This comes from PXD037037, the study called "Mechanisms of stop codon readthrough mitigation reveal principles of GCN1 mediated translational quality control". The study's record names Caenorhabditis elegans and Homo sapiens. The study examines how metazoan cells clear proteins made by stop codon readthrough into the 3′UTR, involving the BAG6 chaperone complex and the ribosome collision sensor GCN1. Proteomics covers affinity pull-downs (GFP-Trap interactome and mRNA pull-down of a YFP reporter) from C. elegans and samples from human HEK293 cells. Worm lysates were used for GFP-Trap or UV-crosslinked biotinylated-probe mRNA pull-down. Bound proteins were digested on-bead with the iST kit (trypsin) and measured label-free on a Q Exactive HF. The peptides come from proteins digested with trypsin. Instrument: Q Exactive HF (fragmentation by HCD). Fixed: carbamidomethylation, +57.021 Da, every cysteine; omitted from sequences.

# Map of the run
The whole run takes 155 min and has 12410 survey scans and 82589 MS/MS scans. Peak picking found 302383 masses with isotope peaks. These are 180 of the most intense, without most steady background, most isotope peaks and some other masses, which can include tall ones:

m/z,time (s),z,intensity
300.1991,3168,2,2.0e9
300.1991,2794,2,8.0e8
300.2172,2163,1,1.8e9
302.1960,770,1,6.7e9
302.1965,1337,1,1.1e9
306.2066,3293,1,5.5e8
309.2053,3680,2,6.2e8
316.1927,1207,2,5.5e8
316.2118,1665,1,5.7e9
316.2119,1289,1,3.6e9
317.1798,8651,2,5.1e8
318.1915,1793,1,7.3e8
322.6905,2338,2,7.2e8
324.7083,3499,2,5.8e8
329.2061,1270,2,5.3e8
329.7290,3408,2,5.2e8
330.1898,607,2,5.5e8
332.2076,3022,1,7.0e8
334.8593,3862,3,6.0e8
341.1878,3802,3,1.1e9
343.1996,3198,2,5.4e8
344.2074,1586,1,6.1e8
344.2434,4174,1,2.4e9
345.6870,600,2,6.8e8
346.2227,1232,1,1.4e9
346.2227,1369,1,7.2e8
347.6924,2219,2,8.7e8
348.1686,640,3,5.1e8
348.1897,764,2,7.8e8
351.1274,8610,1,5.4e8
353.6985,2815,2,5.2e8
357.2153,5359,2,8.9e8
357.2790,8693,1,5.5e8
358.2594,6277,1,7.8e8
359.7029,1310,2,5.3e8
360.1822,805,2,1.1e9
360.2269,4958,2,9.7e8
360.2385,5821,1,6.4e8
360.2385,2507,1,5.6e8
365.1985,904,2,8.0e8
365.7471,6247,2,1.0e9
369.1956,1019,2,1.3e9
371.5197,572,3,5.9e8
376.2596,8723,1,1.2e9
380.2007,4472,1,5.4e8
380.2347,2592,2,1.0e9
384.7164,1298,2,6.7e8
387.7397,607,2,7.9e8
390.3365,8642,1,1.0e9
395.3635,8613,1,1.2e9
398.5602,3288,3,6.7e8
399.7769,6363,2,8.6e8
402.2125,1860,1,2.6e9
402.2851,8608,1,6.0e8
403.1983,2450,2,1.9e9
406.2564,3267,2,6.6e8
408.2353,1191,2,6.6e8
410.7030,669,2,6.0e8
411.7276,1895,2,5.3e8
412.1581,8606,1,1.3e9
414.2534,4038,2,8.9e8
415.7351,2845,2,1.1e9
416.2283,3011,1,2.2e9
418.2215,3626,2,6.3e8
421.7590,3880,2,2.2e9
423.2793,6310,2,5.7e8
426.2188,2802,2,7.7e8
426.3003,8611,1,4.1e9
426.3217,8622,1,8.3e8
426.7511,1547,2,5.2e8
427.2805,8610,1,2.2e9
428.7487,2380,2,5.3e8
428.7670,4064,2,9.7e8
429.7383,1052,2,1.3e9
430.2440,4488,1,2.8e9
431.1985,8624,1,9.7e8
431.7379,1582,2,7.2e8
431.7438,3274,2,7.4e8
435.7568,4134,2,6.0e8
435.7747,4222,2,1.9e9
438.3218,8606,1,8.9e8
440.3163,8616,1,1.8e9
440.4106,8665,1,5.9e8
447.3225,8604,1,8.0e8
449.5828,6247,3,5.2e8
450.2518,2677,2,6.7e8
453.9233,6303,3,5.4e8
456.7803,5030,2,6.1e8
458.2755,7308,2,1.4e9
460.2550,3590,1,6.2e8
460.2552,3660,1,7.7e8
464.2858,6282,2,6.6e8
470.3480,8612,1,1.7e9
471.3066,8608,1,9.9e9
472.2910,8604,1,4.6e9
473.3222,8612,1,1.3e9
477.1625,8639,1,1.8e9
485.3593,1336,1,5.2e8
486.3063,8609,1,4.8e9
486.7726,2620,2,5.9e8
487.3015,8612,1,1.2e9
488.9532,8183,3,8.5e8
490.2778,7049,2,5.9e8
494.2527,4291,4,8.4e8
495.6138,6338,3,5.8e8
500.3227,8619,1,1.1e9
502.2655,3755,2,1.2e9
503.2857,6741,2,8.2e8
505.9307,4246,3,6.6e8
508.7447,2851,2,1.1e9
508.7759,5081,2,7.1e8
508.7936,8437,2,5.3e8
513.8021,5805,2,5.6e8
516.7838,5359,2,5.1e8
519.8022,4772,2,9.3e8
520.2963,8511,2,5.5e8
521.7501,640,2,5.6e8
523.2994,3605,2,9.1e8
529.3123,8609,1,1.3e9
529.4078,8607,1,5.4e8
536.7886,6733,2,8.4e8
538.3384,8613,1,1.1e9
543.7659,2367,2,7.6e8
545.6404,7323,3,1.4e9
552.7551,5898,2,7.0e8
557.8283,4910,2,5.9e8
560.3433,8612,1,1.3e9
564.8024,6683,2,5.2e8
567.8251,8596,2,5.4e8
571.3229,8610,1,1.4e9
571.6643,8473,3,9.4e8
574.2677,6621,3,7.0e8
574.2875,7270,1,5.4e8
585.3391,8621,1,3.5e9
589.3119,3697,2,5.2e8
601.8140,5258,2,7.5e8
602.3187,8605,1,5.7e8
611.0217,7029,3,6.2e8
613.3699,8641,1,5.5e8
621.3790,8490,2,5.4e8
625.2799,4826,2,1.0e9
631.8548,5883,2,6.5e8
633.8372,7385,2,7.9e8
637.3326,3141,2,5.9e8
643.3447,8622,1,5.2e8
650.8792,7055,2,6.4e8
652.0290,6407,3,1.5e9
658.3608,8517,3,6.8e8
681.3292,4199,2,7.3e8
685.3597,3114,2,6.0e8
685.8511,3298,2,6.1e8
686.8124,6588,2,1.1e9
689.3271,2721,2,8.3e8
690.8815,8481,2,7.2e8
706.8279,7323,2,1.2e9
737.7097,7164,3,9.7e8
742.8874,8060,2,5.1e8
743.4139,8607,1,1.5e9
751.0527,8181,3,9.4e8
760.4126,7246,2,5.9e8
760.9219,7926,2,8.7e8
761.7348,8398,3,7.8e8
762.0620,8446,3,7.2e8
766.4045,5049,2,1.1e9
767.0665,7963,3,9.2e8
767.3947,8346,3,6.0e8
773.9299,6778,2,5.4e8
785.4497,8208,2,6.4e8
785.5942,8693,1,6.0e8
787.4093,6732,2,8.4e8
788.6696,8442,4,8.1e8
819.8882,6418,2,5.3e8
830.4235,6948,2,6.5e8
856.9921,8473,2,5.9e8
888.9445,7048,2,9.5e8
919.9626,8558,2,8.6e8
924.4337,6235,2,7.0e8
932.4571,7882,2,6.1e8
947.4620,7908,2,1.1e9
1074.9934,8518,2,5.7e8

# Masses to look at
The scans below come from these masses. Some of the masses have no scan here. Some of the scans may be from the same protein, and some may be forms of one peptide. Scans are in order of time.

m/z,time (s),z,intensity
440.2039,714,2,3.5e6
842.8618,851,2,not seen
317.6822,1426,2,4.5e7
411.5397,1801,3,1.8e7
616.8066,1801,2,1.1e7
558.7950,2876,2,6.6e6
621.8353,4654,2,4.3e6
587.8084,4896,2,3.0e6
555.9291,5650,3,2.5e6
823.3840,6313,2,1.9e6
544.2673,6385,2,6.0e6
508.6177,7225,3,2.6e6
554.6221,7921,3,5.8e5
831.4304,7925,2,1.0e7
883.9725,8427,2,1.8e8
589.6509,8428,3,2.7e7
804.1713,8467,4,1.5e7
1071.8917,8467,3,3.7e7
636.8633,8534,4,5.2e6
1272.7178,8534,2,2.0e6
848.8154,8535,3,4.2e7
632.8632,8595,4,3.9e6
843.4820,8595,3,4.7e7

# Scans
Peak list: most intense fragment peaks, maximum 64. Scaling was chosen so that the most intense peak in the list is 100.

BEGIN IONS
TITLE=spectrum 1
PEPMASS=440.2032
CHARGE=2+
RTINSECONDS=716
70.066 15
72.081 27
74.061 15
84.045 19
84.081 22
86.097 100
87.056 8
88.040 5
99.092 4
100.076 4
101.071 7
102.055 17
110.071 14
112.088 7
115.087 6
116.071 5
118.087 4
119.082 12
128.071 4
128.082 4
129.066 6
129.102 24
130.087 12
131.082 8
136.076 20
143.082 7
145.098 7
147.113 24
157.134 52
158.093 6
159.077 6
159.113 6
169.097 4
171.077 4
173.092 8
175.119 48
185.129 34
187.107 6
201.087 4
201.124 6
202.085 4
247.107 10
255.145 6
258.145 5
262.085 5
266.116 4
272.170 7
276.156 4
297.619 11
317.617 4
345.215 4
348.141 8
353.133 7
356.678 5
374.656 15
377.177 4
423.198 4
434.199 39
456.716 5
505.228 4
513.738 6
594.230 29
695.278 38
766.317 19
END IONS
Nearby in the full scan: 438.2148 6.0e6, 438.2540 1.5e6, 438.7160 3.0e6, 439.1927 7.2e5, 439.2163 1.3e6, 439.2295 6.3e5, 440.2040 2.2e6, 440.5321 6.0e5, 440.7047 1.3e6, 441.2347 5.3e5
Top hit: LATCGSDR
Chance of being right: 99%
From: Protein SEC13 homolog (npp-20, Q9N4A7)
Fragment assignments:
- 74.061: imm T
- 86.097: imm L/I
- 88.040: imm D
- 112.088: imm R-NH3
- 145.098: int(AT-CO)
- 157.134: a2+
- 158.093: y1-NH3+
- 173.092: int(AT)
- 175.119: y1+
- 185.129: b2+
- 262.085: int(TC)
- 297.619: y5++
- 348.141: y6++
- 374.656: y7-H2O++
- 377.177: y3+
- 434.199: y4+
- 594.230: y5+
- 695.278: y6+
- 766.317: y7+

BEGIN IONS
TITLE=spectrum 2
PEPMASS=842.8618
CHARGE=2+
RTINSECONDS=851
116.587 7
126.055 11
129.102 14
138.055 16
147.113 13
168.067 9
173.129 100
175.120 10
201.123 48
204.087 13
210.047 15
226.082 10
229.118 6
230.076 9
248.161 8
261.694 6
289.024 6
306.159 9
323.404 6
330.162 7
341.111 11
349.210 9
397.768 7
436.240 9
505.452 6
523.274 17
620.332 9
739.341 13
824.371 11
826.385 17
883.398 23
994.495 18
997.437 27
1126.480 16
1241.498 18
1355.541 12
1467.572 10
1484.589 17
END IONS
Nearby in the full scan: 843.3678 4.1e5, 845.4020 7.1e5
Top hit: TVENDENGSSESSTTK
Chance of being right: 99%
From: Ovule protein (CELE_K03H1.7, Q21196)
Fragment assignments:
- 129.102: y1-H2O+
- 147.113: y1+
- 173.129: a2+
- 201.123: b2+
- 229.118: int(VE)
- 230.076: int(ND)
- 248.161: y2+
- 330.162: b3+
- 349.210: y3+
- 436.240: y4+
- 523.274: y5+
- 739.341: y7+
- 826.385: y8+
- 883.398: y9+
- 997.437: y10+
- 1126.480: y11+
- 1241.498: y12+
- 1355.541: y13+
- 1467.572: y14-NH3+
- 1484.589: y14+

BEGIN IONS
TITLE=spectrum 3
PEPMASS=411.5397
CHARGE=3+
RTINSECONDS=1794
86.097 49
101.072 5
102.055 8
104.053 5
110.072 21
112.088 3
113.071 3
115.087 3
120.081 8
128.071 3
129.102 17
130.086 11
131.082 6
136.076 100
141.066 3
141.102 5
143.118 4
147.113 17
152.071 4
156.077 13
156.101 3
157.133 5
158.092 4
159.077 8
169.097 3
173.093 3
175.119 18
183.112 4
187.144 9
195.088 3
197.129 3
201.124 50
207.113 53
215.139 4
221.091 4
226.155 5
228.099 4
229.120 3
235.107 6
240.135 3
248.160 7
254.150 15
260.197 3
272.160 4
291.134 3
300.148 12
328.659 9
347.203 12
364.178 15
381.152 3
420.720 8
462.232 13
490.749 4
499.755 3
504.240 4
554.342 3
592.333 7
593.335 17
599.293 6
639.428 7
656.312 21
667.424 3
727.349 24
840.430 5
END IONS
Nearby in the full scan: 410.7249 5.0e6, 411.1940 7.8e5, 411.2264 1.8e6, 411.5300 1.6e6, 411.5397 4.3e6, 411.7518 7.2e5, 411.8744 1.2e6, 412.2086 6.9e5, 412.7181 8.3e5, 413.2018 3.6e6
Top hit: AYGTLAGHDATR
Chance of being right: 99%
From: Protein vem-1 (vem-1, Q7YZW5)
Fragment assignments:
- 86.097: imm L/I
- 110.072: imm H
- 112.088: imm R-NH3
- 131.082: int(GT-CO)
- 136.076: imm Y
- 141.066: int(GT-H2O)
- 158.092: y1-NH3+
- 159.077: int(GT)
- 173.093: int(AT)
- 175.119: y1+
- 187.144: int(TL-CO)
- 195.088: int(GH)
- 197.129: int(TL-H2O)
- 207.113: a2+
- 215.139: int(TL)
- 221.091: int(YG)
- 235.107: b2+
- 254.150: int(GTL-H2O)
- 272.160: int(GTL)
- 300.148: y5++
- 328.659: y6++
- 347.203: y3+
- 364.178: y7++
- 381.152: int(AGHD)
- 420.720: y8++
- 462.232: y4+
- 490.749: y10-H2O++
- 499.755: y10++
- 599.293: y5+
- 656.312: y6+
- 727.349: y7+
- 840.430: y8+

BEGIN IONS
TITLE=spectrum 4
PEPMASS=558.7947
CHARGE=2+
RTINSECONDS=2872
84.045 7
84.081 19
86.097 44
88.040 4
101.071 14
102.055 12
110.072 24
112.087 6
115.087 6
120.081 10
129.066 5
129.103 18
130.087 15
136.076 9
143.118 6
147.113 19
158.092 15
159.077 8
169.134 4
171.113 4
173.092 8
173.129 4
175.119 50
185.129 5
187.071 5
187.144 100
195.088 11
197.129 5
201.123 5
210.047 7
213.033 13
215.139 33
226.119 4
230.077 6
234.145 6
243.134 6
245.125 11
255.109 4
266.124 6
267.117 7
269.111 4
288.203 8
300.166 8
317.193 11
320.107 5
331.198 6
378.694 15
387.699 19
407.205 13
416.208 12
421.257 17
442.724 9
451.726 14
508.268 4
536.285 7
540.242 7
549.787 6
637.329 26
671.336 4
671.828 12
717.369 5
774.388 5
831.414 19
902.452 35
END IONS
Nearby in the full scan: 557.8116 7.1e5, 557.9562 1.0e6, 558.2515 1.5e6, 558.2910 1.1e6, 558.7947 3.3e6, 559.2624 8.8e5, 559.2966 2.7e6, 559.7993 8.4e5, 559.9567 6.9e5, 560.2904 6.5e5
Top hit: TLAGHTDFVR
Chance of being right: 99%
From: Protein SEC13 homolog (npp-20, Q9N4A7)
Fragment assignments:
- 86.097: imm L/I
- 88.040: imm D
- 101.071: int(AG-CO)
- 110.072: imm H
- 112.087: imm R-NH3
- 120.081: imm F
- 129.066: int(AG)
- 158.092: y1-NH3+
- 175.119: y1+
- 185.129: int(LA)
- 187.144: a2+
- 195.088: int(GH)
- 197.129: b2-H2O+
- 215.139: b2+
- 266.124: int(AGH)
- 378.694: y6-H2O++
- 387.699: y6++
- 407.205: y7-H2O++
- 416.208: y7++
- 421.257: y3+
- 442.724: y8-H2O++
- 451.726: y8++
- 508.268: y9++
- 536.285: y4+
- 549.787: precursor-H2O++
- 637.329: y5+
- 774.388: y6+
- 831.414: y7+
- 902.452: y8+

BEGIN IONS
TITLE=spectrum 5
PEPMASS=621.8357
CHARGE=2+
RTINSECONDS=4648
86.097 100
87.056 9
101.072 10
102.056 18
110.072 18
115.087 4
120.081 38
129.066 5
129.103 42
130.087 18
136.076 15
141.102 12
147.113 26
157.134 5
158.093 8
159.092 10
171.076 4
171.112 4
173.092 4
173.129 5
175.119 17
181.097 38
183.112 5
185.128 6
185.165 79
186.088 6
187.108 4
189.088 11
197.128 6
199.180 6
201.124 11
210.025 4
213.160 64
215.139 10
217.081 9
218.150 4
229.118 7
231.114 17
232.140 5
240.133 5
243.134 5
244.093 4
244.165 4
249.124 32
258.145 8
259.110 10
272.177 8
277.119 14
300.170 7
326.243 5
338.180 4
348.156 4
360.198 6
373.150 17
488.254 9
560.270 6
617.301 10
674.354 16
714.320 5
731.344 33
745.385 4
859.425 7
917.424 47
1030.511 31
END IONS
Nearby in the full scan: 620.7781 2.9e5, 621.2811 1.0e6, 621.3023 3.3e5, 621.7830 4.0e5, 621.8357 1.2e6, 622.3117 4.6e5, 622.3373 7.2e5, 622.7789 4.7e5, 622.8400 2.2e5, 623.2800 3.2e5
Top hit: VIIWNEQQGR
Chance of being right: 99%
From: Protein SEC13 homolog (npp-20, Q9N4A7)
Fragment assignments:
- 86.097: imm L/I
- 87.056: imm N
- 101.072: imm Q
- 102.056: imm E
- 158.093: y1-NH3+
- 159.092: imm W
- 175.119: y1+
- 185.165: a2+
- 186.088: int(QG)
- 213.160: b2+
- 232.140: y2+
- 244.093: int(NE)
- 272.177: int(IW-CO)
- 300.170: int(IW)
- 326.243: b3+
- 360.198: y3+
- 488.254: y4+
- 617.301: y5+
- 714.320: y6-NH3+
- 731.344: y6+
- 917.424: y7+
- 1030.511: y8+

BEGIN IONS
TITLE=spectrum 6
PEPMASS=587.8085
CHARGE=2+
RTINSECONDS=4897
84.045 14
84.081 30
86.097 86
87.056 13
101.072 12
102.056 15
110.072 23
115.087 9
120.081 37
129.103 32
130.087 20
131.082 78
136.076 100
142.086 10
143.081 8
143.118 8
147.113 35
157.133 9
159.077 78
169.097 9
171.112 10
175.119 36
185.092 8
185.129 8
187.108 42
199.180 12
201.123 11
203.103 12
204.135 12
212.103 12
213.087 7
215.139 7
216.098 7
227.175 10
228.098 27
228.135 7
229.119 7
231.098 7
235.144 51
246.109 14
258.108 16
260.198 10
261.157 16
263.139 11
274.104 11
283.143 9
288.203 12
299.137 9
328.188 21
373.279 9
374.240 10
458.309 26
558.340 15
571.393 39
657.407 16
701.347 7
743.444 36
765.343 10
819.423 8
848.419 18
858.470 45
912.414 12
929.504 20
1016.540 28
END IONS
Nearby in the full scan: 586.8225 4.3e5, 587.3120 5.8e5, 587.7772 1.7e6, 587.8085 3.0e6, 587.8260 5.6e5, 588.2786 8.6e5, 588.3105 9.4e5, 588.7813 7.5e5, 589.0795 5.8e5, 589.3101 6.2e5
Top hit: SASADGDIGILR
Chance of being right: 99%
From: Protein SEC13 homolog (npp-20, Q9N4A7)
Fragment assignments:
- 86.097: imm L/I
- 131.082: a2+
- 159.077: b2+
- 175.119: y1+
- 228.098: b3-H2O+
- 246.109: b3+
- 274.104: int(SAD)
- 288.203: y2+
- 299.137: b4-H2O+
- 458.309: y4+
- 571.393: y5+
- 743.444: y7+
- 858.470: y8+
- 929.504: y9+
- 1016.540: y10+

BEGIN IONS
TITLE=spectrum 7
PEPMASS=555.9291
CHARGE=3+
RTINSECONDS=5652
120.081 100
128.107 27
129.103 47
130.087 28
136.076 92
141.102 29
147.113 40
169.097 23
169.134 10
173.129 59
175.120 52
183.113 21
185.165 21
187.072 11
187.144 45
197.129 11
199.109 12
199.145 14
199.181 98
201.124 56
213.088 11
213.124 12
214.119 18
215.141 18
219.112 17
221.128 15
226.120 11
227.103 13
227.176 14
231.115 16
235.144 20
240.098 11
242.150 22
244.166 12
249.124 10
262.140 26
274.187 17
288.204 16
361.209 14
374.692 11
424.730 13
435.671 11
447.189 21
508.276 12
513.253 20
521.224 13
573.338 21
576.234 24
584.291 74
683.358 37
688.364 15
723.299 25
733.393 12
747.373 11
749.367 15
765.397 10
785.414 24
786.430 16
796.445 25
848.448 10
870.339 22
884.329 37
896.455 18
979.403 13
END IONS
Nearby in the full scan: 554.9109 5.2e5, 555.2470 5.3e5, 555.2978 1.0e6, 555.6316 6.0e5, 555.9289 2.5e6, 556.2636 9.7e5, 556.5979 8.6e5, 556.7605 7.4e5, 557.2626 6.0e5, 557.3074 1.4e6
Top hit: PAYDEFM[Oxidation]IVANSHR
Chance of being right: 99%
From: Probable dolichyl-diphosphooligosaccharide--protein glycosyltransferase subunit 3 (ZK686.3, P34669)
Fragment assignments:
- 120.081: imm F
- 136.076: imm Y
- 141.102: a2+
- 169.097: b2+
- 175.120: y1+
- 447.189: b4+
- 513.253: y4+
- 576.234: b5+
- 584.291: y5+
- 683.358: y6+
- 723.299: b6+
- 796.445: y7+
- 870.339: b7+

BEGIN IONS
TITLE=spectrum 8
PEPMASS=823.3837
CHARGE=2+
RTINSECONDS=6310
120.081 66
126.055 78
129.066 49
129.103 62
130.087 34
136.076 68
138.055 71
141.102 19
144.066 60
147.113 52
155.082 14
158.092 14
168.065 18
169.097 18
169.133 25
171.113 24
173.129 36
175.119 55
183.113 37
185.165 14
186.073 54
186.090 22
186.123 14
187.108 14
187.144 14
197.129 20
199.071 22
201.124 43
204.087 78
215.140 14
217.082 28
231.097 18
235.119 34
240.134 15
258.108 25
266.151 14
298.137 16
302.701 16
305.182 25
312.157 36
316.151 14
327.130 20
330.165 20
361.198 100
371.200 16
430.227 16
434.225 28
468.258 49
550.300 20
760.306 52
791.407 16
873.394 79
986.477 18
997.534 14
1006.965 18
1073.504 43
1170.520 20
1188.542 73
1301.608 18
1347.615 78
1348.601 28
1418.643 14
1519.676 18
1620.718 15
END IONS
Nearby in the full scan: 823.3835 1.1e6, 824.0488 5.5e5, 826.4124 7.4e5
Top hit: GAESLDSIIN[Ammonia-loss]GGDEGTK
Chance of being right: 70%
Alternatives: another sequence or form (prob. 30%)
From: Protein vem-1 (vem-1, Q7YZW5), if the peptide is right
Fragment assignments:
- 129.066: b2+
- 129.103: y1-H2O+
- 130.087: y1-NH3+
- 147.113: y1+
- 258.108: b3+
- 298.137: int(SLD-H2O)
- 305.182: y3+
- 312.157: int(ESL-H2O)
- 316.151: int(SLD)
- 327.130: b4-H2O+
- 330.165: int(ESL)
- 434.225: y4+
- 760.306: y8+
- 873.394: y9+
- 986.477: y10+
- 1073.504: y11+
- 1170.520: y12-H2O+
- 1188.542: y12+
- 1301.608: y13+

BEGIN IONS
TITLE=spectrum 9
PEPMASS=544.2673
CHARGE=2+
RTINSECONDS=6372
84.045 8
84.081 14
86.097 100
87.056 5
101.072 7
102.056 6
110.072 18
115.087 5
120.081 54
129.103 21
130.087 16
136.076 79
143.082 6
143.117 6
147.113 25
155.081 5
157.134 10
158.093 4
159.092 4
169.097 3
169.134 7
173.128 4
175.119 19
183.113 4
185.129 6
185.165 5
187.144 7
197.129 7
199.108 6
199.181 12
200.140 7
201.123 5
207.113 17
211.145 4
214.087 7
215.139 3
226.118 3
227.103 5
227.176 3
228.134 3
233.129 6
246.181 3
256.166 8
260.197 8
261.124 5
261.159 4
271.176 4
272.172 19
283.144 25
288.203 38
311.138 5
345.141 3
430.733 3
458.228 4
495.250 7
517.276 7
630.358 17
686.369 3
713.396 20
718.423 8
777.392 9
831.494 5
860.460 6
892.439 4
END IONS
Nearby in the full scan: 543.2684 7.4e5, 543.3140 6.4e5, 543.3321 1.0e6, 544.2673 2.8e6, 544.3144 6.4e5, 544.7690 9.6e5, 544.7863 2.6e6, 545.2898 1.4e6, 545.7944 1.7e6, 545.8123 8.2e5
Top hit: YFM[Oxidation]LNDLR
Chance of being right: 99%
From: CUB-like domain-containing protein (C17H12.8, O45078)
Fragment assignments:
- 86.097: imm L/I
- 87.056: imm N
- 120.081: imm F
- 136.076: imm Y
- 158.093: y1-NH3+
- 175.119: y1+
- 200.140: int(LN-CO)
- 228.134: int(LN)
- 271.176: y2-NH3+
- 283.144: a2+
- 288.203: y2+
- 311.138: b2+
- 517.276: y4+
- 630.358: y5+
- 713.396: y6-CH4SO+
- 777.392: y6+
- 860.460: y7-CH4SO+

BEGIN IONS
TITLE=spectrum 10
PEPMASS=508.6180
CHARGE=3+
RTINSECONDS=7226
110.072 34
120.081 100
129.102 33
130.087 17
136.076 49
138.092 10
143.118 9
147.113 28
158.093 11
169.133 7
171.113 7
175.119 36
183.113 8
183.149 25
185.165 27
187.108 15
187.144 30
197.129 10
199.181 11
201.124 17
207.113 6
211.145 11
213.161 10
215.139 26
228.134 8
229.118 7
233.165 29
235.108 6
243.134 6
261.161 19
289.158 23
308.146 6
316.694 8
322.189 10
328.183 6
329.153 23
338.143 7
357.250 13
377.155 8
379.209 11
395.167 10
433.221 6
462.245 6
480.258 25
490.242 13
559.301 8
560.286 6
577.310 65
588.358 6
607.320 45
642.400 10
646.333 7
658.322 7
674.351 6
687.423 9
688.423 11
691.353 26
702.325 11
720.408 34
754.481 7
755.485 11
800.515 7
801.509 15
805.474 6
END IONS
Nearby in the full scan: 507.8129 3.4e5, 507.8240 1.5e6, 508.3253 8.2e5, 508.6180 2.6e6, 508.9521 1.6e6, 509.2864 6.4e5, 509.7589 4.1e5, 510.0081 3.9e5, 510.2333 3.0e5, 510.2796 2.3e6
Top hit: EAHGLVLINPTGFR
Chance of being right: 99%
From: AB hydrolase-1 domain-containing protein (CELE_Y73C8B.2, Q9N4E1)
Fragment assignments:
- 110.072: imm H
- 120.081: imm F
- 143.118: int(GL-CO)
- 158.093: y1-NH3+
- 171.113: int(GL)
- 175.119: y1+
- 185.165: int(LV-CO)
- 213.161: int(LV)
- 228.134: int(IN)
- 289.158: y5++
- 322.189: y2+
- 338.143: b3+
- 377.155: b4-H2O+
- 379.209: y3+
- 395.167: b4+
- 462.245: y4-H2O+
- 480.258: y4+
- 490.242: b5-H2O+
- 559.301: y5-H2O+
- 560.286: y5-NH3+
- 577.310: y5+
- 607.320: b6+
- 691.353: y6+
- 720.408: b7+

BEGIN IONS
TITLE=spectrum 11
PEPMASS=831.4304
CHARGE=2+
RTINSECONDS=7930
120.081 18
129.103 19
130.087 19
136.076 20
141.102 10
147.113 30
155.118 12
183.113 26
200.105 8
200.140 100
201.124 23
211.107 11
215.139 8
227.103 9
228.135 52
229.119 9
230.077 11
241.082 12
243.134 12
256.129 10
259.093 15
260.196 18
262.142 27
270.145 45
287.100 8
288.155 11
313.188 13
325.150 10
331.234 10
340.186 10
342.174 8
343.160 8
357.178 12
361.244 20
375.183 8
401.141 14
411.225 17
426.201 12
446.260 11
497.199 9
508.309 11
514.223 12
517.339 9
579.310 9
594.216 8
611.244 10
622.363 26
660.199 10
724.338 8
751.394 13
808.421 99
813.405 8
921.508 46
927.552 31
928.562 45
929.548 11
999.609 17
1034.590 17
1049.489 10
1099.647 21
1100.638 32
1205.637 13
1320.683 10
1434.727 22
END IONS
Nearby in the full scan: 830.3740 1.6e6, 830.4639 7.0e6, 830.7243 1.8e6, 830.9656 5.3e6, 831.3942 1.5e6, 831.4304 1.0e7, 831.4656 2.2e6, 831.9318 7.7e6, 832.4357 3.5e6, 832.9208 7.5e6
Top hit: NLNDGNLIGENFTLK
Chance of being right: 99%
From: Embryonic developmental protein tofu-6 (tofu-6, Q09293)
Fragment assignments:
- 120.081: imm F
- 129.103: y1-H2O+
- 130.087: y1-NH3+
- 147.113: y1+
- 200.140: a2+
- 211.107: b2-NH3+
- 215.139: int(TL)
- 228.135: b2+
- 230.077: int(ND)
- 260.196: y2+
- 287.100: int(NDG)
- 325.150: b3-NH3+
- 342.174: b3+
- 343.160: int(LND)
- 361.244: y3+
- 401.141: int(NDGN)
- 497.199: b5-NH3+
- 508.309: y4+
- 514.223: b5+
- 611.244: b6-NH3+
- 622.363: y5+
- 724.338: b7-NH3+
- 751.394: y6+
- 808.421: y7+
- 921.508: y8+
- 1034.590: y9+
- 1205.637: y11+
- 1320.683: y12+
- 1434.727: y13+
Probably mixed in: SSLSSVTAPELASVAIK (2+), giving b3+ 288.155, y3+ 331.234, y5+ 517.339, y9+ 927.552

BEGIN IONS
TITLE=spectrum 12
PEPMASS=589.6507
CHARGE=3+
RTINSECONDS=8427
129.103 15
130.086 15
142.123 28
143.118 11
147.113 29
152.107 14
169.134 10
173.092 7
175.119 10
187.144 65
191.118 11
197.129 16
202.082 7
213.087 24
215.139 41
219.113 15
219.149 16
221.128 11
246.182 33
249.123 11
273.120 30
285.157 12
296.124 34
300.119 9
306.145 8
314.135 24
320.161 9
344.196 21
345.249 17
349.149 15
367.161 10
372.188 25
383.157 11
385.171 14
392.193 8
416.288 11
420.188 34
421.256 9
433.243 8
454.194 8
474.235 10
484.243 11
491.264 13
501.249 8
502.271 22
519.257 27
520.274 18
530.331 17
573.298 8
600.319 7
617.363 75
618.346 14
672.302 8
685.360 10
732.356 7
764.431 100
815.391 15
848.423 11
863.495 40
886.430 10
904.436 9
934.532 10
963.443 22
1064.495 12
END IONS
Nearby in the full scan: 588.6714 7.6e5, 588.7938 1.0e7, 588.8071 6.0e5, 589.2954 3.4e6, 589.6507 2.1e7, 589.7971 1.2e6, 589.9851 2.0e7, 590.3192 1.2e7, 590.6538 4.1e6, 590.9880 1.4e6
Top hit: LTFASPDTAVFSNAVVK
Chance of being right: 99%
From: ATP synthase subunit delta, mitochondrial (F58F12.1, Q09544)
Fragment assignments:
- 129.103: y1-H2O+
- 130.086: y1-NH3+
- 147.113: y1+
- 173.092: int(TA)
- 187.144: a2+
- 191.118: int(FA-CO)
- 197.129: b2-H2O+
- 202.082: int(SN)
- 213.087: int(PD)
- 215.139: b2+
- 219.113: int(FA)
- 221.128: int(TF-CO)
- 246.182: y2+
- 249.123: int(TF)
- 273.120: int(SNA)
- 285.157: int(NAV)
- 296.124: int(PDT-H2O)
- 300.119: int(SPD)
- 306.145: int(FAS)
- 314.135: int(PDT)
- 320.161: int(TFA)
- 344.196: b3-H2O+
- 345.249: y3+
- 349.149: int(FSN)
- 372.188: int(SNAV)
- 385.171: int(PDTA)
- 416.288: y4+
- 420.188: int(FSNA)
- 433.243: b4+
- 484.243: int(PDTAV)
- 502.271: b5-H2O+
- 520.274: b5+
- 530.331: y5+
- 617.363: y6+
- 732.356: b7+
- 764.431: y7+
- 815.391: b8-H2O+
- 863.495: y8+
- 886.430: b9-H2O+
- 904.436: b9+
- 934.532: y9+

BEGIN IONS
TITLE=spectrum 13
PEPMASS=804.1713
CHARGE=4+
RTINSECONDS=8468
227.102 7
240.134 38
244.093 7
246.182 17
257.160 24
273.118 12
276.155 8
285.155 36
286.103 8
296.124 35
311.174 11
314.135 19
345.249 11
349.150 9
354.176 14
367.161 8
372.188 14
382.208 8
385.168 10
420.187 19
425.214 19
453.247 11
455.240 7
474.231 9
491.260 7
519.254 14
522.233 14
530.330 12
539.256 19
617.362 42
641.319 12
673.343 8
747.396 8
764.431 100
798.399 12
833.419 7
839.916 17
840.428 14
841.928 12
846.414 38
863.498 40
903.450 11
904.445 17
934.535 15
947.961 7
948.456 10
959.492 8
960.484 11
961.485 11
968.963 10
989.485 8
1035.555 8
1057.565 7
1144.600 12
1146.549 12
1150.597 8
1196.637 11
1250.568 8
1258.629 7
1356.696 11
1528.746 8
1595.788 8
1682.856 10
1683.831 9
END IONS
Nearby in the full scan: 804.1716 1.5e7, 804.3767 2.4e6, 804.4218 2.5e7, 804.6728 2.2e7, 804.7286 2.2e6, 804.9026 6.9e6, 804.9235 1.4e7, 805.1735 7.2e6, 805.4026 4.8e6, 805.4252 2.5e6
Compared with scan 12, this peptide measures about 1446.73 Da heavier. The peaks in common include that scan's y2+, y3+, y5+, y6+, y7+, y8+ and y9+.
Top hit: AAAAPAANANPEELRLTFASPDTAVFSNAVVK
Chance of being right: 90%
From: ATP synthase subunit delta, mitochondrial (F58F12.1, Q09544)
Fragment assignments:
- 240.134: int(AAP)
- 246.182: y2+
- 257.160: a4+
- 273.118: int(SNA)
- 285.155: b4+
- 296.124: int(PDT-H2O)
- 311.174: int(AAAP)
- 314.135: int(PDT)
- 345.249: y3+
- 349.150: int(FSN)
- 354.176: int(PAAN)
- 372.188: int(SNAV)
- 382.208: b5+
- 385.168: int(PDTA)
- 420.187: int(FSNA)
- 425.214: int(PAANA)
- 453.247: b6+
- 530.330: y5+
- 539.256: int(PAANAN)
- 617.362: y6+
- 747.396: y7-NH3+
- 764.431: y7+
- 863.498: y8+
- 934.535: y9+

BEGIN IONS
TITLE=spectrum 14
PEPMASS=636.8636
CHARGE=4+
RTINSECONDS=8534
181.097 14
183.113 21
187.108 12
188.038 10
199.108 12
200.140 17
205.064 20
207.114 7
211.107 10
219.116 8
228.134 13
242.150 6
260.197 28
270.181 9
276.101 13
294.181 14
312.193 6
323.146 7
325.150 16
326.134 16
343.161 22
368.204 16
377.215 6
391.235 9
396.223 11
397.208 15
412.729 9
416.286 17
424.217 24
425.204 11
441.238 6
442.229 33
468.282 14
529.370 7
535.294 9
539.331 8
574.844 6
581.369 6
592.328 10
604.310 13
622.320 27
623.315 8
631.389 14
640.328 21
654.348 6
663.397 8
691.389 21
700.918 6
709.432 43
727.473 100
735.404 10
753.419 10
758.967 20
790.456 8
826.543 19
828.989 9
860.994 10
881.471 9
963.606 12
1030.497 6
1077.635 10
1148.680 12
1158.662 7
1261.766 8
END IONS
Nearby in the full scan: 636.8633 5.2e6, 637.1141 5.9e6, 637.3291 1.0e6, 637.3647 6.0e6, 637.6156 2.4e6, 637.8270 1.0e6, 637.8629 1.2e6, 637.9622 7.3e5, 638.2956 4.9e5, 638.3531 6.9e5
Top hit: QVDVPTLAGM[Oxidation]VGVLANHVPTIGVLK
Chance of being right: 99%
From: ATP synthase subunit delta, mitochondrial (F58F12.1, Q09544)
Fragment assignments:
- 181.097: int(PT-H2O)
- 199.108: int(PT)
- 200.140: a2+
- 205.064: int(GM[Oxidation])
- 211.107: b2-NH3+
- 228.134: b2+
- 242.150: int(LAG)
- 260.197: y2+
- 270.181: int(GVL)
- 276.101: int(AGM[Oxidation])
- 294.181: int(PTL-H2O)
- 312.193: int(PTL)
- 323.146: int(ANH)
- 325.150: b3-H2O+
- 326.134: b3-NH3+
- 343.161: b3+
- 416.286: y4+
- 424.217: b4-H2O+
- 425.204: b4-NH3+
- 442.229: b4+
- 468.282: int(PTIGV)
- 529.370: y5+
- 539.331: y10++
- 574.844: y11++
- 581.369: int(PTIGVL)
- 622.320: b6-H2O+
- 623.315: b6-NH3+
- 631.389: y12++
- 640.328: b6+
- 700.918: y14-NH3++
- 709.432: y14++
- 727.473: y7+
- 735.404: b7-H2O+
- 753.419: b7+
- 758.967: y15++
- 826.543: y8+
- 828.989: y17-CH4SO++
- 860.994: y17++
- 881.471: b9+
- 963.606: y9+
- 1077.635: y10+
- 1148.680: y11+
- 1261.766: y12+

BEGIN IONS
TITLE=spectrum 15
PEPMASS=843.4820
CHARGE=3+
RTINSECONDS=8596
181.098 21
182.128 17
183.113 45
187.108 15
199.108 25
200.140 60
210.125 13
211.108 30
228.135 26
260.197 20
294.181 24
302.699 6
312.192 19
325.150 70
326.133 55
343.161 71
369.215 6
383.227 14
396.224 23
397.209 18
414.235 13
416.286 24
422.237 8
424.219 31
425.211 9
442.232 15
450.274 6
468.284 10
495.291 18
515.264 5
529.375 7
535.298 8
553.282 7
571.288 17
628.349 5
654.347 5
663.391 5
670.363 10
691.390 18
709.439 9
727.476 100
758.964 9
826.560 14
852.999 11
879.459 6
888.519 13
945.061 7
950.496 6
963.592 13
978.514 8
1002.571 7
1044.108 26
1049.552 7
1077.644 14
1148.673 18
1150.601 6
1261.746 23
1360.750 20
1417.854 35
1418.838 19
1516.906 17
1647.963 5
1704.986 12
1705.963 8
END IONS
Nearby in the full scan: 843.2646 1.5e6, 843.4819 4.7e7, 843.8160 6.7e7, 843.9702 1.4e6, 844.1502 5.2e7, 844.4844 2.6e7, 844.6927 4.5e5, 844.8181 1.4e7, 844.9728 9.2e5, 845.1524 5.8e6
Relative to scan 14, the neutral mass is about 16.00 Da lighter. Shared peaks include scan 14's y5+, y7+, y9+, y10+, y11+, y12+, y14++ and y15++. Shifted by that mass, divided by the ion's charge: scan 14's y17++ to 852.999.
Top hit: QVDVPTLAGMVGVLANHVPTIGVLK
Chance of being right: 99%
From: ATP synthase subunit delta, mitochondrial (F58F12.1, Q09544)
Fragment assignments:
- 181.098: int(PT-H2O)
- 199.108: int(PT)
- 200.140: a2+
- 210.125: b2-H2O+
- 211.108: b2-NH3+
- 228.135: b2+
- 260.197: y2+
- 294.181: int(PTL-H2O)
- 312.192: int(PTL)
- 325.150: b3-H2O+
- 326.133: b3-NH3+
- 343.161: b3+
- 369.215: int(PTIG)
- 383.227: int(PTLA)
- 414.235: a4+
- 416.286: y4+
- 424.219: b4-H2O+
- 425.211: b4-NH3+
- 442.232: b4+
- 468.284: int(PTIGV)
- 529.375: y5+
- 571.288: int(PTLAGM)
- 709.439: y14++
- 727.476: y7+
- 758.964: y15++
- 852.999: y17++
- 888.519: y18++
- 945.061: y19++
- 963.592: y9+
- 1044.108: y21++
- 1077.644: y10+
- 1148.673: y11+
- 1150.601: b12-H2O+
- 1261.746: y12+
- 1417.854: y14+
- 1516.906: y15+
- 1647.963: y16+
- 1704.986: y17+

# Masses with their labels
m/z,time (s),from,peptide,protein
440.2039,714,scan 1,LATCGSDR,npp-20
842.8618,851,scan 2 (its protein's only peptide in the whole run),TVENDENGSSESSTTK,Ovule protein (Q21196) (rests on one peptide)
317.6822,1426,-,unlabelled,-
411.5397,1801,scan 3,AYGTLAGHDATR,vem-1
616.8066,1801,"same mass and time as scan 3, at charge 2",AYGTLAGHDATR,vem-1
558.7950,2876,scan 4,TLAGHTDFVR,npp-20
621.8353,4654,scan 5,VIIWNEQQGR,npp-20
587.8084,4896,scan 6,SASADGDIGILR,npp-20
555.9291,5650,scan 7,PAYDEFM[Oxidation]IVANSHR,ZK686.3
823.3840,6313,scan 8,GAESLDSIIN[Ammonia-loss]GGDEGTK (uncertain),"vem-1, if the peptide is right"
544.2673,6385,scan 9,YFM[Oxidation]LNDLR,C17H12.8
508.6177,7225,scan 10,EAHGLVLINPTGFR,AB hydrolase-1 domain-containing protein (Q9N4E1)
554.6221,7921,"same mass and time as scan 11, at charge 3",NLNDGNLIGENFTLK,tofu-6
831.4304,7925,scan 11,NLNDGNLIGENFTLK,tofu-6
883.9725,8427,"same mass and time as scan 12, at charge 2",LTFASPDTAVFSNAVVK,F58F12.1
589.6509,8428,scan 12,LTFASPDTAVFSNAVVK,F58F12.1
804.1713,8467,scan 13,AAAAPAANANPEELRLTFASPDTAVFSNAVVK,F58F12.1
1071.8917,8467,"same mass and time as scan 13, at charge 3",AAAAPAANANPEELRLTFASPDTAVFSNAVVK,F58F12.1
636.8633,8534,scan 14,QVDVPTLAGM[Oxidation]VGVLANHVPTIGVLK,F58F12.1
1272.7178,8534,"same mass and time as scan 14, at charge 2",QVDVPTLAGM[Oxidation]VGVLANHVPTIGVLK,F58F12.1
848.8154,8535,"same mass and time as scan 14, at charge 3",QVDVPTLAGM[Oxidation]VGVLANHVPTIGVLK,F58F12.1
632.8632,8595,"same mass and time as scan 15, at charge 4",QVDVPTLAGMVGVLANHVPTIGVLK,F58F12.1
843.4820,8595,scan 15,QVDVPTLAGMVGVLANHVPTIGVLK,F58F12.1

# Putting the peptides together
- Scans 1, 4, 5 and 6: 4 peptides of Protein SEC13 homolog (npp-20, Q9N4A7). These scans cover residues 28-35, 84-93, 123-134 and 199-208 of its 313 residues.
- Scans 12, 13, 14 and 15: 3 peptides of ATP synthase subunit delta, mitochondrial (F58F12.1, Q09544). These scans cover residues 18-74 of its 163 residues.